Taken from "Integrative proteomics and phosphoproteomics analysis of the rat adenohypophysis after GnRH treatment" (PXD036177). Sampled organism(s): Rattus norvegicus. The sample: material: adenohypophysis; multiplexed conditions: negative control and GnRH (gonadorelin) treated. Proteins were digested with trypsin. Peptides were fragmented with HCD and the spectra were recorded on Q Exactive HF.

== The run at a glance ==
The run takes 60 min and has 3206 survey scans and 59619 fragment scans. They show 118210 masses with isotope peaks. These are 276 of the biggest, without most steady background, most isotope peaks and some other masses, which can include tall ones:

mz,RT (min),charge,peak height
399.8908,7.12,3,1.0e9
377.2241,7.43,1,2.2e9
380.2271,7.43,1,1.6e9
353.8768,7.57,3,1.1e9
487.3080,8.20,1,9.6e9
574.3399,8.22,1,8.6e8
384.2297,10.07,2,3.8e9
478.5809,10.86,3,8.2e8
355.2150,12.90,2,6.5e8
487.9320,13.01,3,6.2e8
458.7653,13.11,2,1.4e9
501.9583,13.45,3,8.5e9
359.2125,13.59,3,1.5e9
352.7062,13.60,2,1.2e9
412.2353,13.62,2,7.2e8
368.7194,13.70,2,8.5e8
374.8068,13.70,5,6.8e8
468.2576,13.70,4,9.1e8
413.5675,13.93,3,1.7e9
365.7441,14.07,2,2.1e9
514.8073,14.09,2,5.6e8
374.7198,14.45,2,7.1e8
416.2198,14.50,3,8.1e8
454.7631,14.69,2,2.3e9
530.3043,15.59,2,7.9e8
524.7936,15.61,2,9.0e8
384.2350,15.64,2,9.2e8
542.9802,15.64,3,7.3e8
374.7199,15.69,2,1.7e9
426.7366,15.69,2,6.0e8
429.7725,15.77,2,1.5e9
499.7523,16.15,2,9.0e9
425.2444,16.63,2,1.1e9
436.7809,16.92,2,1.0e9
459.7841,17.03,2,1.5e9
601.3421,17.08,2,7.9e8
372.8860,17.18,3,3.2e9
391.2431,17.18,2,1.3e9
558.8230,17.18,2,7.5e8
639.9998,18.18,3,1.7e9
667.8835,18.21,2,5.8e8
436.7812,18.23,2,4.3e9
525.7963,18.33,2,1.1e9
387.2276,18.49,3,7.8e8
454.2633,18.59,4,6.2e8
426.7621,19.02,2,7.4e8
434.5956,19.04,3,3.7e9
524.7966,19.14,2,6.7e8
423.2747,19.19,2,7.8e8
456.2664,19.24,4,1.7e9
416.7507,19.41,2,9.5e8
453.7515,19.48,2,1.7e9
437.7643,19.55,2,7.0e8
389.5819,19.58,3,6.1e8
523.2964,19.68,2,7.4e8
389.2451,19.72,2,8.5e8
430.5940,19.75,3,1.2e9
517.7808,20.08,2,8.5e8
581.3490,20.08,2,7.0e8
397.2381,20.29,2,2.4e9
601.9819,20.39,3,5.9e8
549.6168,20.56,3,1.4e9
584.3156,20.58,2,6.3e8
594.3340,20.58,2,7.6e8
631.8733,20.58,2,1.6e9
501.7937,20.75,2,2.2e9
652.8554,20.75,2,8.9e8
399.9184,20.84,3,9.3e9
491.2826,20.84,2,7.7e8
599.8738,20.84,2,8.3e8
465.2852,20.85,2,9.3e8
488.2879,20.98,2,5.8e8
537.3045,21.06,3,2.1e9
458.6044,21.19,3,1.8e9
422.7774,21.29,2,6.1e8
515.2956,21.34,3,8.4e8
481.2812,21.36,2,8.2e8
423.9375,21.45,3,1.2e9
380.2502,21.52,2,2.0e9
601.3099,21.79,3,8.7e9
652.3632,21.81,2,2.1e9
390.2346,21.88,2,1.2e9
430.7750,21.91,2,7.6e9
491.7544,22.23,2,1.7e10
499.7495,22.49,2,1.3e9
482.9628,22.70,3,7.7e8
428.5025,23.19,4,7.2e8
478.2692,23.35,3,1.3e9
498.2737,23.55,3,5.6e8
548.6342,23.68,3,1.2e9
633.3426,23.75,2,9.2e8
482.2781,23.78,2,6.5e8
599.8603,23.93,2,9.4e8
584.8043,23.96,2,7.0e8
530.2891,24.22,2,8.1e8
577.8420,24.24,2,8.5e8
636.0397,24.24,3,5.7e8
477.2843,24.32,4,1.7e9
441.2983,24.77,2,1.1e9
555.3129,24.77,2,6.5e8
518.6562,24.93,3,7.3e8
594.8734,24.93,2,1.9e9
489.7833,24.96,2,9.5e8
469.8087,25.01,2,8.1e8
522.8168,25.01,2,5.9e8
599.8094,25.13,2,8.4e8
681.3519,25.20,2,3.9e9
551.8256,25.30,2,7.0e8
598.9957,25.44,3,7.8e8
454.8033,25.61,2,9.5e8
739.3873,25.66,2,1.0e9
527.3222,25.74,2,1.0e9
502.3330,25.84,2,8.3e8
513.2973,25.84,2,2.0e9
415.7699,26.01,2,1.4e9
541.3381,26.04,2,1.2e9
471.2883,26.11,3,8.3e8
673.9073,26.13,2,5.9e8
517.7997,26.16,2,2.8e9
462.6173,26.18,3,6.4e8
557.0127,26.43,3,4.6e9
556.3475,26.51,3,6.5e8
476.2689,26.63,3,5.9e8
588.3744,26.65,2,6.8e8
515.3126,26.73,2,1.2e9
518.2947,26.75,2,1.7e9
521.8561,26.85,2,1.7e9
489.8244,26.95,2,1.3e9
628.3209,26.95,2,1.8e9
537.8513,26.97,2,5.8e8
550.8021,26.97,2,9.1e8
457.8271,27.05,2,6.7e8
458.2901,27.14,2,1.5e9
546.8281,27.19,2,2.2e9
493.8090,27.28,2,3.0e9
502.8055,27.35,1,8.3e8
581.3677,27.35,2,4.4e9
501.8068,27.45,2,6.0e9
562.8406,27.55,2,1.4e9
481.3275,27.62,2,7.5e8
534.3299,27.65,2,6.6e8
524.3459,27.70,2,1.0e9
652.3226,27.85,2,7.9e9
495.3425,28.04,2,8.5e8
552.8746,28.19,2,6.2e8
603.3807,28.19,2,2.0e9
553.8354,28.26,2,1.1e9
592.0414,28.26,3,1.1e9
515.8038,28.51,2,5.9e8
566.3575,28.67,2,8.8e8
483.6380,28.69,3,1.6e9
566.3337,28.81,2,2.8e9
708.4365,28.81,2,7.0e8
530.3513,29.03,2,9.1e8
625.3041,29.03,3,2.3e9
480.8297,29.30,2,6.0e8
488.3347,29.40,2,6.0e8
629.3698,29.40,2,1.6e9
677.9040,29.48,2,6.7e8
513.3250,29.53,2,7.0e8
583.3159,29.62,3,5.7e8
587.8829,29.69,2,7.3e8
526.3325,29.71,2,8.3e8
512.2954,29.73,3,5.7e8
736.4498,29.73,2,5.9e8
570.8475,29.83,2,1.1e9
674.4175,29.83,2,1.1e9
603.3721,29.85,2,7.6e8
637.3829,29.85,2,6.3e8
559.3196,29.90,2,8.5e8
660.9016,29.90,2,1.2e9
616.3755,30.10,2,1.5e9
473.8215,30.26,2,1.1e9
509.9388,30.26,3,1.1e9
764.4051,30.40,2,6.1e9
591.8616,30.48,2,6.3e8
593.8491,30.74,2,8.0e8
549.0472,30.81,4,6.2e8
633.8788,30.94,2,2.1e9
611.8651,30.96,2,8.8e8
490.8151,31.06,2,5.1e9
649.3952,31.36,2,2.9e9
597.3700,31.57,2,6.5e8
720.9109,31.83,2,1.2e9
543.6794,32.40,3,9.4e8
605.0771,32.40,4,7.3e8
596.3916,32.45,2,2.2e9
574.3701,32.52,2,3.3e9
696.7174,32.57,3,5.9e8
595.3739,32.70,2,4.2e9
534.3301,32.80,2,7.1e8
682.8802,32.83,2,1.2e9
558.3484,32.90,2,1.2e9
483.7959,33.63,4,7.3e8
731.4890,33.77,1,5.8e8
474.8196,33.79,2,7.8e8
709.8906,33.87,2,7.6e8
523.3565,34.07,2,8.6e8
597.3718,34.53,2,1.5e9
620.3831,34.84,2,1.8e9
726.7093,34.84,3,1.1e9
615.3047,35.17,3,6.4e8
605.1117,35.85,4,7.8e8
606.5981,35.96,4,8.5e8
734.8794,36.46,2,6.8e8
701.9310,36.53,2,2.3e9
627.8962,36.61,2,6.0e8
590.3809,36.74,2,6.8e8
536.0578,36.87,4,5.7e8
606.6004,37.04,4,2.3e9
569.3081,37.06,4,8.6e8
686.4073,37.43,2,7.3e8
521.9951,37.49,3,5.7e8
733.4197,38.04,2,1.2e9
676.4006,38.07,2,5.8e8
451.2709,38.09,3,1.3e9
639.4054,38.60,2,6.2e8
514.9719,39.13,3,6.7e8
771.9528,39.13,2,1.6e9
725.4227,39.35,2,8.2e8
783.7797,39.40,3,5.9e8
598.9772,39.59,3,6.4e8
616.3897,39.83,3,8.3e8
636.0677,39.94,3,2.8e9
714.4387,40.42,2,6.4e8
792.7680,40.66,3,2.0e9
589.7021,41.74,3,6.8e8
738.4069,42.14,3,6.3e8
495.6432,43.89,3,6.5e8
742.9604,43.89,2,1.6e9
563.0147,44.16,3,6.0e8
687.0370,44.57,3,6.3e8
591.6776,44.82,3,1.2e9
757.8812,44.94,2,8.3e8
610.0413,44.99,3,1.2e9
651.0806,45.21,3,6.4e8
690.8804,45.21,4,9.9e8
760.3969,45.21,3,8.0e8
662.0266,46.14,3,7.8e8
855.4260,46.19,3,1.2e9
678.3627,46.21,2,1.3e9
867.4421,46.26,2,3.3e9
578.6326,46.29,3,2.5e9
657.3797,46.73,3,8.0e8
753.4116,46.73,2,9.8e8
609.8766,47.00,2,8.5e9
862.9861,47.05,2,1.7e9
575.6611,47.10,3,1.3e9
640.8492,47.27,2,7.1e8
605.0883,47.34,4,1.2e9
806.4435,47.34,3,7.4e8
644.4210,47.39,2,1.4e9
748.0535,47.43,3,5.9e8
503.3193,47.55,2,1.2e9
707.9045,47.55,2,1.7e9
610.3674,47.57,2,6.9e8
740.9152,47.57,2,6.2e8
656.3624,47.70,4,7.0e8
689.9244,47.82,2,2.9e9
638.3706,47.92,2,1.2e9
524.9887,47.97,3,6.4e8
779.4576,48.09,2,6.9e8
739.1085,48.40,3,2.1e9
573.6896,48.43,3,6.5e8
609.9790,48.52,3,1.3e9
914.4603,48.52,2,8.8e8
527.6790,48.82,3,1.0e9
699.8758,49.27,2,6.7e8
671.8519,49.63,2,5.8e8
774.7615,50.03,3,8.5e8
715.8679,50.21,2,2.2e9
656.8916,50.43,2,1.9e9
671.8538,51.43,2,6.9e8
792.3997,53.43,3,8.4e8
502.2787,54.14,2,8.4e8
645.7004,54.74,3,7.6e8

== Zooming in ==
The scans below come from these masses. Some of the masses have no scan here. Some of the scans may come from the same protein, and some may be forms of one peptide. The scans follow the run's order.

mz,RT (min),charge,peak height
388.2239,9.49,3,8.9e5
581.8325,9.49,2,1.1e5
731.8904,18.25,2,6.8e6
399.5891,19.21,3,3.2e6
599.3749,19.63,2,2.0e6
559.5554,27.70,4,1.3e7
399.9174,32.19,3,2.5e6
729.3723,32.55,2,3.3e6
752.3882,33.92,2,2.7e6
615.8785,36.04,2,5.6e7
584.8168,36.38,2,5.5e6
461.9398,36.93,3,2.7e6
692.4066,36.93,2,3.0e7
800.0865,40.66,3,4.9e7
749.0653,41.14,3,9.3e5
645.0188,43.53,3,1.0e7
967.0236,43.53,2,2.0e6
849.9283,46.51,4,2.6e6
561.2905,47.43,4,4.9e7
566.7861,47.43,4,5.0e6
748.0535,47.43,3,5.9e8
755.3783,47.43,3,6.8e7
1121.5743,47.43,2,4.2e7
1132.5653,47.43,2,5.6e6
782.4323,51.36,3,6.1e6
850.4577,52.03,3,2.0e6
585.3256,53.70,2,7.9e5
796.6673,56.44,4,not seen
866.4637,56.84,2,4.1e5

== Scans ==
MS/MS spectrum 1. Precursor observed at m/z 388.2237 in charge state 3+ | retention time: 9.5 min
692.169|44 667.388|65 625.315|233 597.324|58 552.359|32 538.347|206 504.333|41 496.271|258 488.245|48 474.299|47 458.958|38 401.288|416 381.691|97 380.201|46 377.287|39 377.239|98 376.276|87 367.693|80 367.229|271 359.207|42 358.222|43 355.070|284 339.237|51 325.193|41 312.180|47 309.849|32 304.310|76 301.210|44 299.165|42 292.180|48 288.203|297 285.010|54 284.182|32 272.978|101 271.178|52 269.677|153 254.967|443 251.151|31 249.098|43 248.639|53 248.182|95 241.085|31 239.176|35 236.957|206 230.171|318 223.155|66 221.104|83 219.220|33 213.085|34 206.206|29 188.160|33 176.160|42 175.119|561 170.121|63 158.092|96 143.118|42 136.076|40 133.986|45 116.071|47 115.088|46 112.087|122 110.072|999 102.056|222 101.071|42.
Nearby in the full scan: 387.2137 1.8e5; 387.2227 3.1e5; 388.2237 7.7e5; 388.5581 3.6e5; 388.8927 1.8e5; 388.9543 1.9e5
Peptide call: (+229.16)-HQ(+0.98)EHILR (99%)
Fragment ions: {"imm. E": 102.056, "imm. H": 110.072, "imm. R-NH3": 112.087, "y1-NH3": 158.092, "y1": 175.119, "internal-HI-CO": 223.155, "whole tag": 230.171, "b2^2+": 248.639, "internal-HI": 251.151, "y4^2+": 269.677, "y2-NH3": 271.178, "y2": 288.203, "y5-H2O^2+": 325.193, "a1": 339.237, "b1": 367.229, "b4^2+": 381.691, "y3": 401.288, "b2": 496.271, "y4": 538.347, "a3": 597.324, "b3": 625.315, "y5": 667.388}

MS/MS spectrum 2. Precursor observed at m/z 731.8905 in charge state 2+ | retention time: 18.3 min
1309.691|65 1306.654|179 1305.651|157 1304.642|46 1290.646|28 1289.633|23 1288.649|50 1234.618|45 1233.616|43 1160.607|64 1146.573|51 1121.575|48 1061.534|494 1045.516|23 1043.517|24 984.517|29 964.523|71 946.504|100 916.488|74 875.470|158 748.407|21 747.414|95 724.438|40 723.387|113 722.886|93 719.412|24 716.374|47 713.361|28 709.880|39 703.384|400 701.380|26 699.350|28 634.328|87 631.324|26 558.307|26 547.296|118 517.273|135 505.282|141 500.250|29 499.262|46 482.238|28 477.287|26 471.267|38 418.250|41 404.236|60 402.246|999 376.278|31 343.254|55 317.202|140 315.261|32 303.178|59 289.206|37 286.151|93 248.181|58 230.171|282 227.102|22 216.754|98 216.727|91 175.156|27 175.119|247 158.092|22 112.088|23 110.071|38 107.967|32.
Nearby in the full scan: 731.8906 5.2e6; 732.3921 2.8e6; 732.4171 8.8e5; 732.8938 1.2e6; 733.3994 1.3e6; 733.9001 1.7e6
Peptide call: unassigned

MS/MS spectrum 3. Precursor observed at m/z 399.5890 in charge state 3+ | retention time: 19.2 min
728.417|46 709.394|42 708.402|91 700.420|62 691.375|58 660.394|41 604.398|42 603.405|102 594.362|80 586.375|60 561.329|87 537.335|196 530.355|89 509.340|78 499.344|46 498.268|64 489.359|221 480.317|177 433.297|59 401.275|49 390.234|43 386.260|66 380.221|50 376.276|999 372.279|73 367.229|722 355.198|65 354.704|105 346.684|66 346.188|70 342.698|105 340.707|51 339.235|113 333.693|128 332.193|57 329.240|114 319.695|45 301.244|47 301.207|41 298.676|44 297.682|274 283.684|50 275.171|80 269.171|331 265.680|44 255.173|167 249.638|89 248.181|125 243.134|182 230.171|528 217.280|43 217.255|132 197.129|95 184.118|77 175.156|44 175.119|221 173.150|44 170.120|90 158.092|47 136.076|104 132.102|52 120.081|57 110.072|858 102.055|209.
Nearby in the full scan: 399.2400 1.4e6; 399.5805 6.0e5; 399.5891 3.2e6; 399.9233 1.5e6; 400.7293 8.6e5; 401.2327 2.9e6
Peptide call: (+229.16)-HLNGGIK(+229.16) (90%)
Fragment ions: {"imm. H": 110.072, "b1^2+": 184.118, "whole tag": 230.171, "b3^2+": 297.682, "a1": 339.235, "b5-NH3^2+": 346.188, "b5^2+": 354.704, "b1": 367.229, "y1": 376.276, "b2": 480.317, "y2": 489.359, "y4-NH3": 586.375, "b3": 594.362, "y4": 603.405, "b5-NH3": 691.375, "y5-NH3": 700.420, "b5": 708.402}

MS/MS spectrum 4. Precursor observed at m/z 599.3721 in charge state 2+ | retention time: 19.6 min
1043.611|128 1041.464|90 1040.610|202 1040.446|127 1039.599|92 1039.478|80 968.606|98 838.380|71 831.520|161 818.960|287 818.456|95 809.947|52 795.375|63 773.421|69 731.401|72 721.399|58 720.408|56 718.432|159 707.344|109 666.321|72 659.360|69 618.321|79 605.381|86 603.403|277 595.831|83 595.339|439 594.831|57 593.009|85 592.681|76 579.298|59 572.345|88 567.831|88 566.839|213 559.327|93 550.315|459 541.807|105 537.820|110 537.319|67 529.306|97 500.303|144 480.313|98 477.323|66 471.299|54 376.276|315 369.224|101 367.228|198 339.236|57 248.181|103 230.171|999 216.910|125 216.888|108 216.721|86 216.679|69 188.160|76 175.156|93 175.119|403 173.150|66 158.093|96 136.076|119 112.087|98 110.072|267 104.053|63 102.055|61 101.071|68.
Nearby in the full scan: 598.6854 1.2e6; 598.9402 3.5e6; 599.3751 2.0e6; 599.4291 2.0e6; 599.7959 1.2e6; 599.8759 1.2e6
Against scan 3, this peptide measures about 0.98 Da heavier. The peaks in common include that scan's b1, b2, y1 and y4. Shifted by that mass: that scan's b3 to 595.339.
Peptide call: (+229.16)-HLN(+0.98)GGIK(+229.16) (95%)
Fragment ions: {"imm. H": 110.072, "whole tag": 230.171, "a1": 339.236, "b1": 367.228, "y1": 376.276, "b2": 480.313, "b3": 595.339, "y4": 603.403, "y5": 718.432, "y6": 831.520}

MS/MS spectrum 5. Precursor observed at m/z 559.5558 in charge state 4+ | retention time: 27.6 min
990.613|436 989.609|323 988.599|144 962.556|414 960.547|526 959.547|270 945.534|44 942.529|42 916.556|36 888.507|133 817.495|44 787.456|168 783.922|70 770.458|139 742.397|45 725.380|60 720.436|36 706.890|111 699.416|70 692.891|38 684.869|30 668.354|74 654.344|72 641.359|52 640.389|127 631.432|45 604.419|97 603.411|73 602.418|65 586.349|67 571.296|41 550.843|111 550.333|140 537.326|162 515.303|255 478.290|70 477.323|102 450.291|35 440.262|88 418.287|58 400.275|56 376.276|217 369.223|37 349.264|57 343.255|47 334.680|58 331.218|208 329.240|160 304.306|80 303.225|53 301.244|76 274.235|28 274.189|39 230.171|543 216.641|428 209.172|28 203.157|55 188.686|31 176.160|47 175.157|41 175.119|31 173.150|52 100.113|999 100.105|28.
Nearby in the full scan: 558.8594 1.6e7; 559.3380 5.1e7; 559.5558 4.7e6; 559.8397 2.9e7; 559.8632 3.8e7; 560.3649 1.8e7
Peptide call: (+229.16)-IVAERPGTNSTGPGPMAPPR selected as M+1 (85%)
Fragment ions: {"y1": 175.119, "whole tag": 230.171, "y6^2+": 334.680, "b1": 343.255, "y3": 369.223, "y4": 440.262, "y5": 571.296, "y6": 668.354, "b12^2+": 706.890, "y7": 725.380, "b14^2+": 783.922}

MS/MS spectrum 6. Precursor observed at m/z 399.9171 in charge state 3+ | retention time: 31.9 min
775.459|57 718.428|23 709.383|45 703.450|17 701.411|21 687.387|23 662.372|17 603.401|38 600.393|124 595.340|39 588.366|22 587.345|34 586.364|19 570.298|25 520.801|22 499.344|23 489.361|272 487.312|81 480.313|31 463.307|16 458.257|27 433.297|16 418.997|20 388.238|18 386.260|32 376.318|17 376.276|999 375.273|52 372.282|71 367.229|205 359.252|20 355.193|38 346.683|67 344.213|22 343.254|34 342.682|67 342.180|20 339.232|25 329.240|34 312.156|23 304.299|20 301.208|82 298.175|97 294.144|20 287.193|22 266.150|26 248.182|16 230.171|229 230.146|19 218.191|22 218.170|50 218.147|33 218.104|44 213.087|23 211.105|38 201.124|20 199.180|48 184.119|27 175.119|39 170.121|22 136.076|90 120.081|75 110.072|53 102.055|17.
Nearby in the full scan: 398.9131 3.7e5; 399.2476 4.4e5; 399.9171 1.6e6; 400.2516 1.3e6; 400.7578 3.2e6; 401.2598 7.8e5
Same neutral mass as scan 4, at another charge, but 12 min later. Recurring here: scan 4's b1, b2, b3, y1, y4 and y5.
Peptide call: (+229.16)-HLN(+0.98)GGIK(+229.16) (90%)
Fragment ions: {"imm. H": 110.072, "b1^2+": 184.119, "whole tag": 230.171, "b3^2+": 298.175, "a1": 339.232, "b5-NH3^2+": 346.683, "b5^2+": 355.193, "y1-NH3": 359.252, "b1": 367.229, "y1": 376.276, "b2": 480.313, "y2": 489.361, "b3": 595.340, "y4": 603.401, "b5": 709.383, "y5": 718.428}

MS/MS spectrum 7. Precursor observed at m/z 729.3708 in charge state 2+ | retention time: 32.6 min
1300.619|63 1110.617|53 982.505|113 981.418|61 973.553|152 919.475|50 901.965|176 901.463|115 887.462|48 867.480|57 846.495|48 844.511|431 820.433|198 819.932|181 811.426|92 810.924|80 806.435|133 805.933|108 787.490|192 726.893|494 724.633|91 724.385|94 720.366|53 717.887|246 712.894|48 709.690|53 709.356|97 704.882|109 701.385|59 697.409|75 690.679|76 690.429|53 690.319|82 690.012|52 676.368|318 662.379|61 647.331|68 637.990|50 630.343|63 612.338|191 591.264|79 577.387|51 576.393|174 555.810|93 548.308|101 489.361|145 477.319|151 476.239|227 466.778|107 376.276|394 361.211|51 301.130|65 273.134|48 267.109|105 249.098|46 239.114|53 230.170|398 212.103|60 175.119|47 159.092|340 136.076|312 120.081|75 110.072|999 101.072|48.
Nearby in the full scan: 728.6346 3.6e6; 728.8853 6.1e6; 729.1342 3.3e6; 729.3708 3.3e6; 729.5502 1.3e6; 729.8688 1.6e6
Peptide call: (+229.16)-MN(+0.98)DAFGDTK(+229.16) (55%)
Fragment ions: {"imm. F": 120.081, "whole tag": 230.170, "b1": 361.211, "y1": 376.276, "b2": 476.239, "y2": 477.319, "b3": 591.264, "prec-H2O^2+": 720.366, "y6": 867.480, "b7": 981.418, "y7": 982.505}

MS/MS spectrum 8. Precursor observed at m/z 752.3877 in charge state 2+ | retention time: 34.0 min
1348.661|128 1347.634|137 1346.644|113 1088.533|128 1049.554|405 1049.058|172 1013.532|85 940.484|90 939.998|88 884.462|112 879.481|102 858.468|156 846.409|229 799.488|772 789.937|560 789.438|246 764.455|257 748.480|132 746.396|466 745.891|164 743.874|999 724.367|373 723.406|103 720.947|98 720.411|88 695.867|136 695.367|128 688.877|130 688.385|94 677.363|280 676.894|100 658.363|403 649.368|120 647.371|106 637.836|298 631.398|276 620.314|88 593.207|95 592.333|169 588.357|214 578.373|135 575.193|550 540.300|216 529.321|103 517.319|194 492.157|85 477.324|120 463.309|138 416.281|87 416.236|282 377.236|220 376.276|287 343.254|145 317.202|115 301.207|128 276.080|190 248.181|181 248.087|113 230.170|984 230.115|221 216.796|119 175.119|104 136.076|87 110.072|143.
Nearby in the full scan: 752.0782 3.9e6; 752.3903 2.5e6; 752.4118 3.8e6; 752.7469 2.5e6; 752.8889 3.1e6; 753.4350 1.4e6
Peptide call: (+229.16)-ADLEPESFRPN (98%)
Fragment ions: {"y2": 230.115, "whole tag": 230.170, "b1": 301.207, "b2": 416.236, "b3": 529.321, "y5": 620.314, "b9^2+": 637.836, "b4": 658.363, "b10-H2O^2+": 677.363, "prec-NH3^2+": 743.874, "y7": 846.409, "b6": 884.462, "y9": 1088.533}

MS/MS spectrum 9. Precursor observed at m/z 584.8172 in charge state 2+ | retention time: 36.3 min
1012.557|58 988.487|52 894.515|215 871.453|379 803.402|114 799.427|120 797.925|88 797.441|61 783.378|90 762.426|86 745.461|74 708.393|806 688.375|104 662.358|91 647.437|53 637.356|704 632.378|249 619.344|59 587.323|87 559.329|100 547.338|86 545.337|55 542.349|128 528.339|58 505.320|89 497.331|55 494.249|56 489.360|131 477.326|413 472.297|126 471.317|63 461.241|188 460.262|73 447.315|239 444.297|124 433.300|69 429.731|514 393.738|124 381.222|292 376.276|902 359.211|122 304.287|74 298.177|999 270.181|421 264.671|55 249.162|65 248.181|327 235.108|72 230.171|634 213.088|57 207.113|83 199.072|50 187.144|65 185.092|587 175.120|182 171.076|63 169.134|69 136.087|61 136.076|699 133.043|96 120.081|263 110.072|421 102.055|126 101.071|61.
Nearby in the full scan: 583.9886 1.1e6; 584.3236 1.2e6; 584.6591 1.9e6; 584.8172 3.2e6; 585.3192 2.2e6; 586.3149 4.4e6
Peptide call: (+42.01)-AALYAC(+57.02)TK(+229.16) (99%)
Fragment ions: {"imm. C(cam)": 133.043, "imm. Y": 136.076, "b2": 185.092, "internal-YA-CO": 207.113, "whole tag": 230.171, "internal-YA": 235.108, "a3": 270.181, "b3": 298.177, "y1": 376.276, "b4": 461.241, "y2": 477.326, "y3-H2O": 619.344, "y3": 637.356, "y4": 708.393, "y5": 871.453}

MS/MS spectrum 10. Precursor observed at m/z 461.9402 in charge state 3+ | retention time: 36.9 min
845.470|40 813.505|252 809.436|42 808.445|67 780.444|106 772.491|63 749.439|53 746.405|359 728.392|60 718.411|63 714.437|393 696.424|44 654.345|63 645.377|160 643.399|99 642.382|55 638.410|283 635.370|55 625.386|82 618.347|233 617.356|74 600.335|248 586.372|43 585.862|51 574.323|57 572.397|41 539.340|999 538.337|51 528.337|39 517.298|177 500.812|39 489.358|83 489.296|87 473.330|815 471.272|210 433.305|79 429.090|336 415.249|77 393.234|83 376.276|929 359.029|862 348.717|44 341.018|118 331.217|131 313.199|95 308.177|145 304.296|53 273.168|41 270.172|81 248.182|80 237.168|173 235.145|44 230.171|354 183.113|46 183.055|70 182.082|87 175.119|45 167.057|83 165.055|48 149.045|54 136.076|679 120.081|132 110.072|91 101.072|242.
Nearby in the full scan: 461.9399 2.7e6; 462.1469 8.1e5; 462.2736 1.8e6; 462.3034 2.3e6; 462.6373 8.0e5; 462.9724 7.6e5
Peptide call: (+229.16)-TWTQVYK(+229.16) (99%)
Fragment ions: {"imm. Q": 101.072, "imm. Y": 136.076, "whole tag": 230.171, "y2^2+": 270.172, "b1": 331.217, "y1": 376.276, "a2": 489.296, "b2": 517.298, "y2": 539.340, "b3-H2O": 600.335, "b3": 618.347, "y3": 638.410, "a4": 718.411, "b4-H2O": 728.392, "b4": 746.405, "y4-NH3": 749.439, "b5": 845.470}

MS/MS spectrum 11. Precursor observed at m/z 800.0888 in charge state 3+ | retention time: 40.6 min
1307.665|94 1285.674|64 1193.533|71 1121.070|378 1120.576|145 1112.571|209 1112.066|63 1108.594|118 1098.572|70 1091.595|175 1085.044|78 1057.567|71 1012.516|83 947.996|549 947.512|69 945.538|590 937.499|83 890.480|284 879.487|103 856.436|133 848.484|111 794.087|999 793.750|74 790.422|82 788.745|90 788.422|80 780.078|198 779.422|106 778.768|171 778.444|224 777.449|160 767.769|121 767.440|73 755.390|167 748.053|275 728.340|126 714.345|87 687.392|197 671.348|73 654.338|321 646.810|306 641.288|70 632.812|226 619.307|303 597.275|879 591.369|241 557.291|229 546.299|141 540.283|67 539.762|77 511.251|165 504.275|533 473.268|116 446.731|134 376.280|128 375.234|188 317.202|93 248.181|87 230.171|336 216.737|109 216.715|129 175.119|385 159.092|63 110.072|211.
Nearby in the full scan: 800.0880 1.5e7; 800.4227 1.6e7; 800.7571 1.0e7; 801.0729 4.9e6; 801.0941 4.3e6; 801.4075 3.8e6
Peptide call: no peptide assigned

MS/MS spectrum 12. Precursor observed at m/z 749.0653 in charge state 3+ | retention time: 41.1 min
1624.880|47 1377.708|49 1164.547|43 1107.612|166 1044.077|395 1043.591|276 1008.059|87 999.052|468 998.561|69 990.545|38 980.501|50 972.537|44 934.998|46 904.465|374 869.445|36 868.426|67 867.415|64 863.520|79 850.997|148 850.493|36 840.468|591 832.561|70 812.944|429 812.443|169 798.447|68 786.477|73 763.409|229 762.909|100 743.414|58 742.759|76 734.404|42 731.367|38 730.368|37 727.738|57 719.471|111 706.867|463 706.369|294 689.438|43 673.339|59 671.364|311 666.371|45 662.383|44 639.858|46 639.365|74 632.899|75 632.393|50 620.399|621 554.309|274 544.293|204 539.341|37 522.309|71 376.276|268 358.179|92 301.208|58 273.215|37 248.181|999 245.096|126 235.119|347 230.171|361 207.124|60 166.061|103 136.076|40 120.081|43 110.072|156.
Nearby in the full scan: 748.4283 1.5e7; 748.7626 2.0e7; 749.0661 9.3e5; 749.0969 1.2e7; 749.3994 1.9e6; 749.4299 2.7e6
Peptide call: (+229.16)-M(+15.99)LEGLDPHPM(+15.99)LPNYK(+229.16) (90%)
Fragment ions: {"imm. H": 110.072, "imm. Y": 136.076, "whole tag": 230.171, "y1": 376.276, "y2-NH3": 522.309, "y2": 539.341, "y7^2+": 554.309, "y9-CH4SO^2+": 639.365, "y9^2+": 671.364, "prec-CH4SO^3+": 727.738, "b6-CH4SO": 840.468, "y5": 863.520, "y13-H2O^2+": 869.445, "b6": 904.465, "y14^2+": 934.998, "y7": 1107.612}

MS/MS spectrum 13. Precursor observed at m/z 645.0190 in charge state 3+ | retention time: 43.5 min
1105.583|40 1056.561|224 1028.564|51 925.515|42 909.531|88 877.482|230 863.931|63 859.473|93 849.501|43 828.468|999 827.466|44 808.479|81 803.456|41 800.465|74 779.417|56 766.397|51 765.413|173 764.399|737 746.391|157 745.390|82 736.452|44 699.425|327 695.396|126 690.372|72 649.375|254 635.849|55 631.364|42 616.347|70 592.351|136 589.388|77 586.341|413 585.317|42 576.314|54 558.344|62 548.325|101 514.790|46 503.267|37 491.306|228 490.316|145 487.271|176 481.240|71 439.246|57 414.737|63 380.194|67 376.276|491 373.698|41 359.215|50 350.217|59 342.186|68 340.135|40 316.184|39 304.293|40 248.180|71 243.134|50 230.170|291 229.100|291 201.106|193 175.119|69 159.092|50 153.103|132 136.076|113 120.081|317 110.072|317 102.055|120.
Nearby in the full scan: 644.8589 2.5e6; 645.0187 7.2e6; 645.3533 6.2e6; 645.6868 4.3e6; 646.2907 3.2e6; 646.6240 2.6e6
Peptide call: (+229.16)-EQVLEPMLN(+0.98)GTDK(+229.16) (99%)
Fragment ions: {"imm. E": 102.055, "internal-PM-CO": 201.106, "internal-PM": 229.100, "whole tag": 230.170, "internal-LE": 243.134, "y4-H2O^2+": 316.184, "internal-PML": 342.186, "b1": 359.215, "y5-H2O^2+": 373.698, "y1": 376.276, "y6^2+": 439.246, "b2": 487.271, "y2": 491.306, "a3": 558.344, "b3": 586.341, "y3": 592.351, "y4-H2O": 631.364, "y4": 649.375, "b4": 699.425, "y5-H2O": 746.391, "y5": 764.399, "b5": 828.468, "y6-H2O": 859.473, "y6": 877.482, "b6": 925.515, "a7": 1028.564, "b7": 1056.561, "y8": 1105.583}

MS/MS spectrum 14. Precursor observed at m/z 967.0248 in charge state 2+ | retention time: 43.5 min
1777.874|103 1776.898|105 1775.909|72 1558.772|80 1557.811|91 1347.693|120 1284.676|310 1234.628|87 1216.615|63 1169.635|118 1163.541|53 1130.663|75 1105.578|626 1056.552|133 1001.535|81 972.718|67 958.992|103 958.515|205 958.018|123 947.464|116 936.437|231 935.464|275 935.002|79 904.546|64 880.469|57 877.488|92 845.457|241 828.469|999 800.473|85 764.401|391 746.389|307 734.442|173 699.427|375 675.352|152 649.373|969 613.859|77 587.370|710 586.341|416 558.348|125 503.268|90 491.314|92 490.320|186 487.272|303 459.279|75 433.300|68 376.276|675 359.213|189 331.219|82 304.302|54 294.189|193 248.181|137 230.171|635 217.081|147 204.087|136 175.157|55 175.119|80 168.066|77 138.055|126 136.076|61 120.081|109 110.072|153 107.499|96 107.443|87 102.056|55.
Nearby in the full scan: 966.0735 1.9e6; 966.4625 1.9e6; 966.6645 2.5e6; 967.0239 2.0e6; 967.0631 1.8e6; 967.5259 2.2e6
Same neutral mass as scan 13, in a different charge state and at about the same time. Recurring here: scan 13's b4, b5, b7, y1, y4, y5, y6 and y8.
Peptide call: (+229.16)-EQVLEPMLN(+0.98)GTDK(+229.16) (99%)
Fragment ions: {"imm. E": 102.056, "internal-TD": 217.081, "whole tag": 230.171, "a1": 331.219, "b1": 359.213, "y1": 376.276, "a2": 459.279, "b2": 487.272, "a3": 558.348, "b3": 586.341, "y4": 649.373, "b4": 699.427, "y5-H2O": 746.389, "y5": 764.401, "a5": 800.473, "b5": 828.469, "y6": 877.488, "prec-H2O^2+": 958.018, "prec-NH3^2+": 958.515, "b7": 1056.552, "y8": 1105.578, "b8": 1169.635, "y9-H2O": 1216.615, "y9": 1234.628, "b9": 1284.676, "y10": 1347.693, "y12-NH3": 1557.811}

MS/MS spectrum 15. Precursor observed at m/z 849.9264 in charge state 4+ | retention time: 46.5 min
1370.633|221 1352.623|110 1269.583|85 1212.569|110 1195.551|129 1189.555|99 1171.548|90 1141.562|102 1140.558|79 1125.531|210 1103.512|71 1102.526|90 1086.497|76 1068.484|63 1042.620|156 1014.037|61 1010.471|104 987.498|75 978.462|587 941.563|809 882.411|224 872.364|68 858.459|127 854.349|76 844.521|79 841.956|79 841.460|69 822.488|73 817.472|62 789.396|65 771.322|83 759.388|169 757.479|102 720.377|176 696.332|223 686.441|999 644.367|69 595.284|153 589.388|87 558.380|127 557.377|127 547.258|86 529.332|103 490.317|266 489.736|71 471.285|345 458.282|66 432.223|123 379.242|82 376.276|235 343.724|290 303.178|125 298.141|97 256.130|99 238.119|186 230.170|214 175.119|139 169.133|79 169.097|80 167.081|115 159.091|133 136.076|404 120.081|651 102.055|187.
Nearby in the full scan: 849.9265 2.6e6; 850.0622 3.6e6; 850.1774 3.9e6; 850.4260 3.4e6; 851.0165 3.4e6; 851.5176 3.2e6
Peptide call: (+229.16)-VEFDEEFSGTPAEGTGEETLTPSAPVNK(+229.16) (99%)
Fragment ions: {"imm. E": 102.055, "imm. F": 120.081, "internal-PA": 169.097, "whole tag": 230.170, "internal-GTP-H2O": 238.119, "internal-GTP": 256.130, "internal-PAE": 298.141, "y4^2+": 343.724, "y1": 376.276, "y5^2+": 379.242, "b2": 458.282, "y7^2+": 471.285, "y2": 490.317, "y3": 589.388, "y4": 686.441, "b4": 720.377, "y5": 757.479, "y7": 941.563, "b6": 978.462, "y18^2+": 1014.037, "y8": 1042.620, "b7": 1125.531, "b8": 1212.569, "b9": 1269.583, "b10-H2O": 1352.623, "b10": 1370.633}

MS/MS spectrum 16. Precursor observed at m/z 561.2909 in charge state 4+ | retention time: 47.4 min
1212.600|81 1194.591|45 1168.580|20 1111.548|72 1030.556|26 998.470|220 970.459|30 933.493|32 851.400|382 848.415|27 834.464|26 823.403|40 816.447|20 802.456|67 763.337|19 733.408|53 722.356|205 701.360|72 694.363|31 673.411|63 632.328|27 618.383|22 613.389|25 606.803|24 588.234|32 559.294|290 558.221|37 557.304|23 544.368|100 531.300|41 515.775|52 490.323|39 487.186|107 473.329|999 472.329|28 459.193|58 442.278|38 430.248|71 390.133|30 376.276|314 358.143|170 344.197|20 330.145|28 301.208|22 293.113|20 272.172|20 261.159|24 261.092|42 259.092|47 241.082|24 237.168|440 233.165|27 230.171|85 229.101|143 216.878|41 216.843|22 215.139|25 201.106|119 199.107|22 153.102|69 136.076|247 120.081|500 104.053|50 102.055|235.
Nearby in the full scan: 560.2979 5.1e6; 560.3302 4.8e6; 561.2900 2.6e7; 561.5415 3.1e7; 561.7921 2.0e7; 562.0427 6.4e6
Peptide call: (+229.16)-AEEYEFLTPMEEAPK(+229.16) (99%)
Fragment ions: {"imm. E": 102.055, "imm. M": 104.053, "imm. F": 120.081, "imm. Y": 136.076, "internal-TP": 199.107, "internal-PM-CO": 201.106, "internal-LT": 215.139, "internal-PM": 229.101, "whole tag": 230.171, "internal-FL-CO": 233.165, "y2^2+": 237.168, "internal-EE-H2O": 241.082, "internal-EE": 259.092, "internal-ME": 261.092, "internal-FL": 261.159, "internal-EY": 293.113, "b1": 301.208, "internal-PME": 358.143, "y1": 376.276, "internal-MEE": 390.133, "b2": 430.248, "internal-TPME": 459.193, "y2": 473.329, "internal-PMEE": 487.186, "y7^2+": 515.775, "a3": 531.300, "y3": 544.368, "internal-PMEEA": 558.221, "b3": 559.294, "y4": 673.411, "a4": 694.363, "b4": 722.356, "y5": 802.456, "a5": 823.403, "b5": 851.400, "y6": 933.493, "b6": 998.470, "b7": 1111.548, "b8-H2O": 1194.591, "b8": 1212.600}

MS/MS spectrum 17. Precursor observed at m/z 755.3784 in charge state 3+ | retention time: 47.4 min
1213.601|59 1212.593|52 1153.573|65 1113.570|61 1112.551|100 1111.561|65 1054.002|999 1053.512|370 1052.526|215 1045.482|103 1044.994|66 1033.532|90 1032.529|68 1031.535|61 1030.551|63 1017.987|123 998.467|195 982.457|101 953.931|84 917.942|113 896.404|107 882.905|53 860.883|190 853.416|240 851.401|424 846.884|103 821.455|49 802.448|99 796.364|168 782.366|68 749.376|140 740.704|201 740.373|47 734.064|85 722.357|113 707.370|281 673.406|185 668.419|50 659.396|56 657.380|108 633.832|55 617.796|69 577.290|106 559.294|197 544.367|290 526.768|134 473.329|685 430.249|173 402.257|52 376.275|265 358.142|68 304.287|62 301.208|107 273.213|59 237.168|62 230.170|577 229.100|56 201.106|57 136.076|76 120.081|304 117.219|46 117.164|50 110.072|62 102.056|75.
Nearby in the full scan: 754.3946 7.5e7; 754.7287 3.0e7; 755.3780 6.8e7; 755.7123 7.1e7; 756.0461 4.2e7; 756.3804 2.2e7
Relative to scan 16, this peptide measures about 21.98 Da heavier. The peaks in common include that scan's b6, b7, b8, y1, y2, y2^2+, y3 and y4. Shifted by that mass, divided by the ion's charge: that scan's y7^2+ to 526.768.
Peptide call: (+229.16)-AEEYEFLTPMEEAPK(+229.16) with a sodium ion in place of a proton (+21.982 Da) (unlocalised) (90%)
Fragment ions: {"imm. E": 102.056, "imm. F": 120.081, "imm. Y": 136.076, "internal-PM-CO": 201.106, "internal-PM": 229.100, "whole tag": 230.170, "y2^2+": 237.168, "a1": 273.213, "b1": 301.208, "y1": 376.275, "a2": 402.257, "b2": 430.249, "y2": 473.329, "y7^2+": 526.768, "y3": 544.367, "b3": 559.294, "y8^2+": 577.290, "y9^2+": 633.832, "y4": 673.406, "y10^2+": 707.370, "b4": 722.357, "prec-H2O^3+": 749.376, "b5": 851.401, "y12^2+": 853.416, "y13^2+": 917.942, "y14^2+": 982.457, "b6": 998.467, "y7": 1052.526, "b7": 1111.561, "y8": 1153.573, "b8": 1212.593, "b8 isotope": 1213.601}

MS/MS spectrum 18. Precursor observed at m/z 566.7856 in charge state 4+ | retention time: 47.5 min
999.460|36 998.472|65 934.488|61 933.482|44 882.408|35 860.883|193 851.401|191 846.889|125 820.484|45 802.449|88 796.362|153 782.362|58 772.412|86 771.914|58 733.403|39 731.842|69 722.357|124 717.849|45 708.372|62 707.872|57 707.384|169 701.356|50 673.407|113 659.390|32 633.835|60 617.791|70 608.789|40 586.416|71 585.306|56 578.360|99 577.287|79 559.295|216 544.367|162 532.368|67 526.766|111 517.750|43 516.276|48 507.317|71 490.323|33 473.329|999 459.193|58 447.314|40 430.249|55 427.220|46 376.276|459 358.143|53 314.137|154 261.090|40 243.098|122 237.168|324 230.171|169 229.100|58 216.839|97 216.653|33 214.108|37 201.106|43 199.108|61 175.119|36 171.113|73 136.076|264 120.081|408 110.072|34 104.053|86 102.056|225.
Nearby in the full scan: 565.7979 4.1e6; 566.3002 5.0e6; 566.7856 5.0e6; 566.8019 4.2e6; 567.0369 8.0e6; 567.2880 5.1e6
The same neutral mass and time as scan 17, whose y2, y2^2+, y3, y4, y7^2+, y8^2+, y9^2+ and y10^2+ recur. So it is probably the same peptide, although on its own this scan gives no match.
Peptide call: none found

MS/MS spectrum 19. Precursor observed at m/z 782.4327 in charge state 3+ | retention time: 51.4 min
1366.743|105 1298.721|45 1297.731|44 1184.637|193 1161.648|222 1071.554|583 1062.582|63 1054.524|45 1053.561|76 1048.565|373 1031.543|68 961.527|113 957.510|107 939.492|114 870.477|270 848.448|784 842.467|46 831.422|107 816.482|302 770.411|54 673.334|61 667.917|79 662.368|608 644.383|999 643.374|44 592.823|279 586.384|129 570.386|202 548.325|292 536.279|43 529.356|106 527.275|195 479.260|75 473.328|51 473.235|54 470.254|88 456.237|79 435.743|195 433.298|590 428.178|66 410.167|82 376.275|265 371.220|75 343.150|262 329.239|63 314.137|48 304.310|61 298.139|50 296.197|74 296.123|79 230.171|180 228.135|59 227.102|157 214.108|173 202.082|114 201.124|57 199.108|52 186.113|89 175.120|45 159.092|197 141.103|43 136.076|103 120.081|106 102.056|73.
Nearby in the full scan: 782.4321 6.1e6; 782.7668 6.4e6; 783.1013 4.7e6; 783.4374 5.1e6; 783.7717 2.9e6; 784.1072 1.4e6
Peptide call: (+229.16)-VSIDPESNIISIWNN(+0.98)GK(+229.16) (99%)
Fragment ions: {"imm. E": 102.056, "imm. W": 159.092, "internal-PE-CO": 199.108, "internal-SI": 201.124, "internal-SN": 202.082, "internal-PE": 227.102, "internal-NI": 228.135, "whole tag": 230.171, "internal-PES-H2O": 296.123, "internal-PES": 314.137, "b1": 329.239, "y1": 376.275, "internal-PESN": 428.178, "y2": 433.298, "b3": 529.356, "y3": 548.325, "b4": 644.383, "y4": 662.368, "y5-NH3": 831.422, "y5": 848.448, "b6": 870.477, "b7-H2O": 939.492, "b7": 957.510, "y6": 961.527, "y7-NH3": 1031.543, "y7": 1048.565, "b8-NH3": 1054.524, "b8": 1071.554, "y8": 1161.648, "b9": 1184.637, "b10": 1297.731, "b11-H2O": 1366.743}

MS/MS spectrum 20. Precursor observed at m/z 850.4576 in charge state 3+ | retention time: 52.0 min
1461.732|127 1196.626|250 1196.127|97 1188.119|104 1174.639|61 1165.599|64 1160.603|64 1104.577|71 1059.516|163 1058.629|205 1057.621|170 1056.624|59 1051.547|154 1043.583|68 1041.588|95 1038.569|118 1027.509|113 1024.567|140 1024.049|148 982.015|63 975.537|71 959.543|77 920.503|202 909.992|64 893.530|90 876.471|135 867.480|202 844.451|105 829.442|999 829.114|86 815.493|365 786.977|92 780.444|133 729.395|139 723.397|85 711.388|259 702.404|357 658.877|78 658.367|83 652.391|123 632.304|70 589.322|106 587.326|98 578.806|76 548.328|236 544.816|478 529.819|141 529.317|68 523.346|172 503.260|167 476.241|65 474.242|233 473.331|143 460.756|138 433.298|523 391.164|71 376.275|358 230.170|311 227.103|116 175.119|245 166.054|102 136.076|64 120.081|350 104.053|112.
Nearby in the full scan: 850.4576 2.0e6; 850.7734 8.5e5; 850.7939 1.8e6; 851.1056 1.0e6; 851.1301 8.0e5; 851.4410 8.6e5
Peptide call: (+229.16)-EDLAAFVEELDK(+229.16)VEAQER (99%)
Fragment ions: {"imm. F": 120.081, "y1": 175.119, "whole tag": 230.170, "b2": 474.242, "y4": 503.260, "y7^2+": 544.816, "b3": 587.326, "y5": 632.304, "b4": 658.367, "y9^2+": 658.877, "b5-H2O": 711.388, "y10^2+": 723.397, "b5": 729.395, "prec-H2O^3+": 844.451, "b6": 876.471, "b12^2+": 909.992, "b13^2+": 959.543, "b7": 975.537, "y15^2+": 982.015, "b14^2+": 1024.049, "y16^2+": 1038.569, "b8": 1104.577, "b17^2+": 1188.119, "b11": 1461.732}

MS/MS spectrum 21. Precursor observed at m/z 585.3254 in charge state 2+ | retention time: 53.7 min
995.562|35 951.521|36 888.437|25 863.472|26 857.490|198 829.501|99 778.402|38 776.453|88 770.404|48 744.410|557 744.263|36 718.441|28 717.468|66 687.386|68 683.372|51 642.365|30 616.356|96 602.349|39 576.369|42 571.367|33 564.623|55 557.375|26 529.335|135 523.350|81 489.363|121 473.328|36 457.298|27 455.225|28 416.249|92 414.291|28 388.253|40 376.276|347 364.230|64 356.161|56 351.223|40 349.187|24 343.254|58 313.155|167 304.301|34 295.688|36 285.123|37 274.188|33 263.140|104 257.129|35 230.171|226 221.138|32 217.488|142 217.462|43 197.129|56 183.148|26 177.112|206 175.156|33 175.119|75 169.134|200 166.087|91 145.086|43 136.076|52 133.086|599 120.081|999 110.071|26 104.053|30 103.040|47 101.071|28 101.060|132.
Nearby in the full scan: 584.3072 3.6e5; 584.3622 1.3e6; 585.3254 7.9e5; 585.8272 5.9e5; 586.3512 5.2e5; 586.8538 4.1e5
Peptide call: (+229.16)-LASDAGIFF (99%)
Fragment ions: {"imm. F": 120.081, "y1": 166.087, "whole tag": 230.171, "y2": 313.155, "b1": 343.254, "b2": 414.291, "a3": 473.328, "b4": 616.356, "b5": 687.386, "b6": 744.410, "a7": 829.501, "b7": 857.490}

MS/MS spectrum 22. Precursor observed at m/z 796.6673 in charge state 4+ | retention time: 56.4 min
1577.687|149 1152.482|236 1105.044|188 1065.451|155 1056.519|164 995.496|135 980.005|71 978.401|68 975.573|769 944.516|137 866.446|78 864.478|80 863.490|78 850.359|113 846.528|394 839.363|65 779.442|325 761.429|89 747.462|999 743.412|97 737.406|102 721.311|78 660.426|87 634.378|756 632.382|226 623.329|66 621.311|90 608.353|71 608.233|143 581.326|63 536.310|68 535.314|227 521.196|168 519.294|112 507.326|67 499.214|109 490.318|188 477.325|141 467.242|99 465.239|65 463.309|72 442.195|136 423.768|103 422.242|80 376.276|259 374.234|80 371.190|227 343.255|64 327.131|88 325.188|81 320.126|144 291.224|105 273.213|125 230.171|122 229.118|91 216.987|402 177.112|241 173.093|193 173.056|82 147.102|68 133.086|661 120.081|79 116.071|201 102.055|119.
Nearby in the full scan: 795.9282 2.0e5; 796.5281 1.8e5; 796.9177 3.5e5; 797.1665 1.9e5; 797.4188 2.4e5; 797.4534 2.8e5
Peptide call: (+229.16)-FSAVLVEPPPLNLPSAGLSSQELSGPGDGP and a sodium ion in place of a proton (+21.982 Da), position not fixed by the fragments (90%)
Fragment ions: {"imm. E": 102.055, "y1": 116.071, "imm. F": 120.081, "y2": 173.093, "internal-VE": 229.118, "whole tag": 230.171, "internal-PLN": 325.188, "internal-PPLN": 422.242, "internal-PPPLN": 519.294, "y6": 521.196, "b3": 535.314, "y7": 608.233, "internal-PPPLNL": 632.382, "b4": 634.378, "y8": 721.311, "b5": 747.462, "b6": 846.528, "y9": 850.359, "b7": 975.573, "y11": 1065.451, "y12": 1152.482}

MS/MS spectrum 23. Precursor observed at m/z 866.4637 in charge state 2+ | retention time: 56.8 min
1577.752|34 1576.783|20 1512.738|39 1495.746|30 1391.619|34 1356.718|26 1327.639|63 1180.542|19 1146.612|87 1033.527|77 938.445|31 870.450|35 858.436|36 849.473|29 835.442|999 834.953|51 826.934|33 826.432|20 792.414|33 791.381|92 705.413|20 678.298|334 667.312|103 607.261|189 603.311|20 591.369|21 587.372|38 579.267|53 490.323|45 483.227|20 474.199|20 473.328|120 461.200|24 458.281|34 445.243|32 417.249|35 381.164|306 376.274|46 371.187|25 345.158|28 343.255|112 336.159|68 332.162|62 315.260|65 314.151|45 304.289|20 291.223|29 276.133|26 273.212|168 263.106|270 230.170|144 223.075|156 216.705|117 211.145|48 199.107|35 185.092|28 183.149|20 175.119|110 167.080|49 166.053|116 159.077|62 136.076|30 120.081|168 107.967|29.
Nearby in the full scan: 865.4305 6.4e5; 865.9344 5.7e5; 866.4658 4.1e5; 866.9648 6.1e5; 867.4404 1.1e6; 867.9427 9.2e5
Peptide call: (+229.16)-VEPEWYIPIIPM(+15.99) (55%) or (+229.16)-VEPEWYIPIIP(+15.99)M (5%)
Fragment ions, assuming the first: {"imm. Y": 136.076, "y1": 166.053, "y2-CH4SO": 199.107, "whole tag": 230.170, "y2": 263.106, "b2": 458.281, "b5": 870.450, "b6": 1033.527, "b7": 1146.612, "b9": 1356.718}

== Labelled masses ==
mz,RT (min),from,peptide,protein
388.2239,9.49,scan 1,(+229.16)-HQ(+0.98)EHILR,Trim28
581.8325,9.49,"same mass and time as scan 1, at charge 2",(+229.16)-HQ(+0.98)EHILR,Trim28
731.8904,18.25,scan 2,unlabelled,-
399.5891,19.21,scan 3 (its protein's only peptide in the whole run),(+229.16)-HLNGGIK(+229.16),Ttc39d (rests on one peptide)
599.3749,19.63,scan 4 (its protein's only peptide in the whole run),(+229.16)-HLN(+0.98)GGIK(+229.16),Ttc39d (rests on one peptide)
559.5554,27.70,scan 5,(+229.16)-IVAERPGTNSTGPGPMAPPR selected as M+1,Trim28
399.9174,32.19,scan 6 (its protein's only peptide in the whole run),(+229.16)-HLN(+0.98)GGIK(+229.16),Ttc39d (rests on one peptide)
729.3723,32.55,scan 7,(+229.16)-MN(+0.98)DAFGDTK(+229.16) (uncertain),"Trim28, if the peptide is right"
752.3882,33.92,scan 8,(+229.16)-ADLEPESFRPN,Oxr1
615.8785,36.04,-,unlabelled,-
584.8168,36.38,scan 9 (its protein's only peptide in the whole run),(+42.01)-AALYAC(+57.02)TK(+229.16),Fam76a (rests on one peptide)
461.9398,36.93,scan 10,(+229.16)-TWTQVYK(+229.16),Top2b
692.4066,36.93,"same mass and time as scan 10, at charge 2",(+229.16)-TWTQVYK(+229.16),Top2b
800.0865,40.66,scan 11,unlabelled,-
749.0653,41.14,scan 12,(+229.16)-M(+15.99)LEGLDPHPM(+15.99)LPNYK(+229.16),Top2b
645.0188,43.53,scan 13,(+229.16)-EQVLEPMLN(+0.98)GTDK(+229.16),Top2b
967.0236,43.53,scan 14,(+229.16)-EQVLEPMLN(+0.98)GTDK(+229.16),Top2b
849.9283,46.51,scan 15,(+229.16)-VEFDEEFSGTPAEGTGEETLTPSAPVNK(+229.16),Top2b
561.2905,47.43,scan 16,(+229.16)-AEEYEFLTPMEEAPK(+229.16),Arhgdia
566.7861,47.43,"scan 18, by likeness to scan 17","(+229.16)-AEEYEFLTPMEEAPK(+229.16) and a sodium ion in place of a proton (+21.982 Da), position not fixed by the fragments",Arhgdia
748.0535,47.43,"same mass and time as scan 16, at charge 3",(+229.16)-AEEYEFLTPMEEAPK(+229.16),Arhgdia
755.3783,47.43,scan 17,(+229.16)-AEEYEFLTPMEEAPK(+229.16) with a sodium ion in place of a proton (+21.982 Da); the site is not settled,Arhgdia
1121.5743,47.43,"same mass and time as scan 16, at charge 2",(+229.16)-AEEYEFLTPMEEAPK(+229.16),Arhgdia
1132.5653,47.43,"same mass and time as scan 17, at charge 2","(+229.16)-AEEYEFLTPMEEAPK(+229.16), carrying a sodium ion in place of a proton (+21.982 Da) at an undetermined site",Arhgdia
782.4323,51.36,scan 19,(+229.16)-VSIDPESNIISIWNN(+0.98)GK(+229.16),Top2b
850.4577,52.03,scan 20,(+229.16)-EDLAAFVEELDK(+229.16)VEAQER,Top2b
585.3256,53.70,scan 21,(+229.16)-LASDAGIFF,Sh3glb2
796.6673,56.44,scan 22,(+229.16)-FSAVLVEPPPLNLPSAGLSSQELSGPGDGP with a sodium ion in place of a proton (+21.982 Da); the site is not settled,Trim28
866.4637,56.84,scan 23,(+229.16)-VEPEWYIPIIPM(+15.99) (uncertain),"Top2b, if the peptide is right"

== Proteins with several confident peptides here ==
- Scans 1, 5 and 22: 3 peptides of Transcription intermediary factor 1-beta (Trim28, O08629). These scans cover residues 343-349, 410-429 and 806-835 of its 835 residues. Scan 7 may belong here too.
- Scans 10, 12, 13, 14, 15, 19 and 20: 6 peptides of DNA topoisomerase 2 (Top2b, A0A8I5Y7L4). These scans cover residues 116-132, 888-902, 939-958, 1175-1192 and 1260-1287 of its 1614 residues. Scan 23 may belong here too.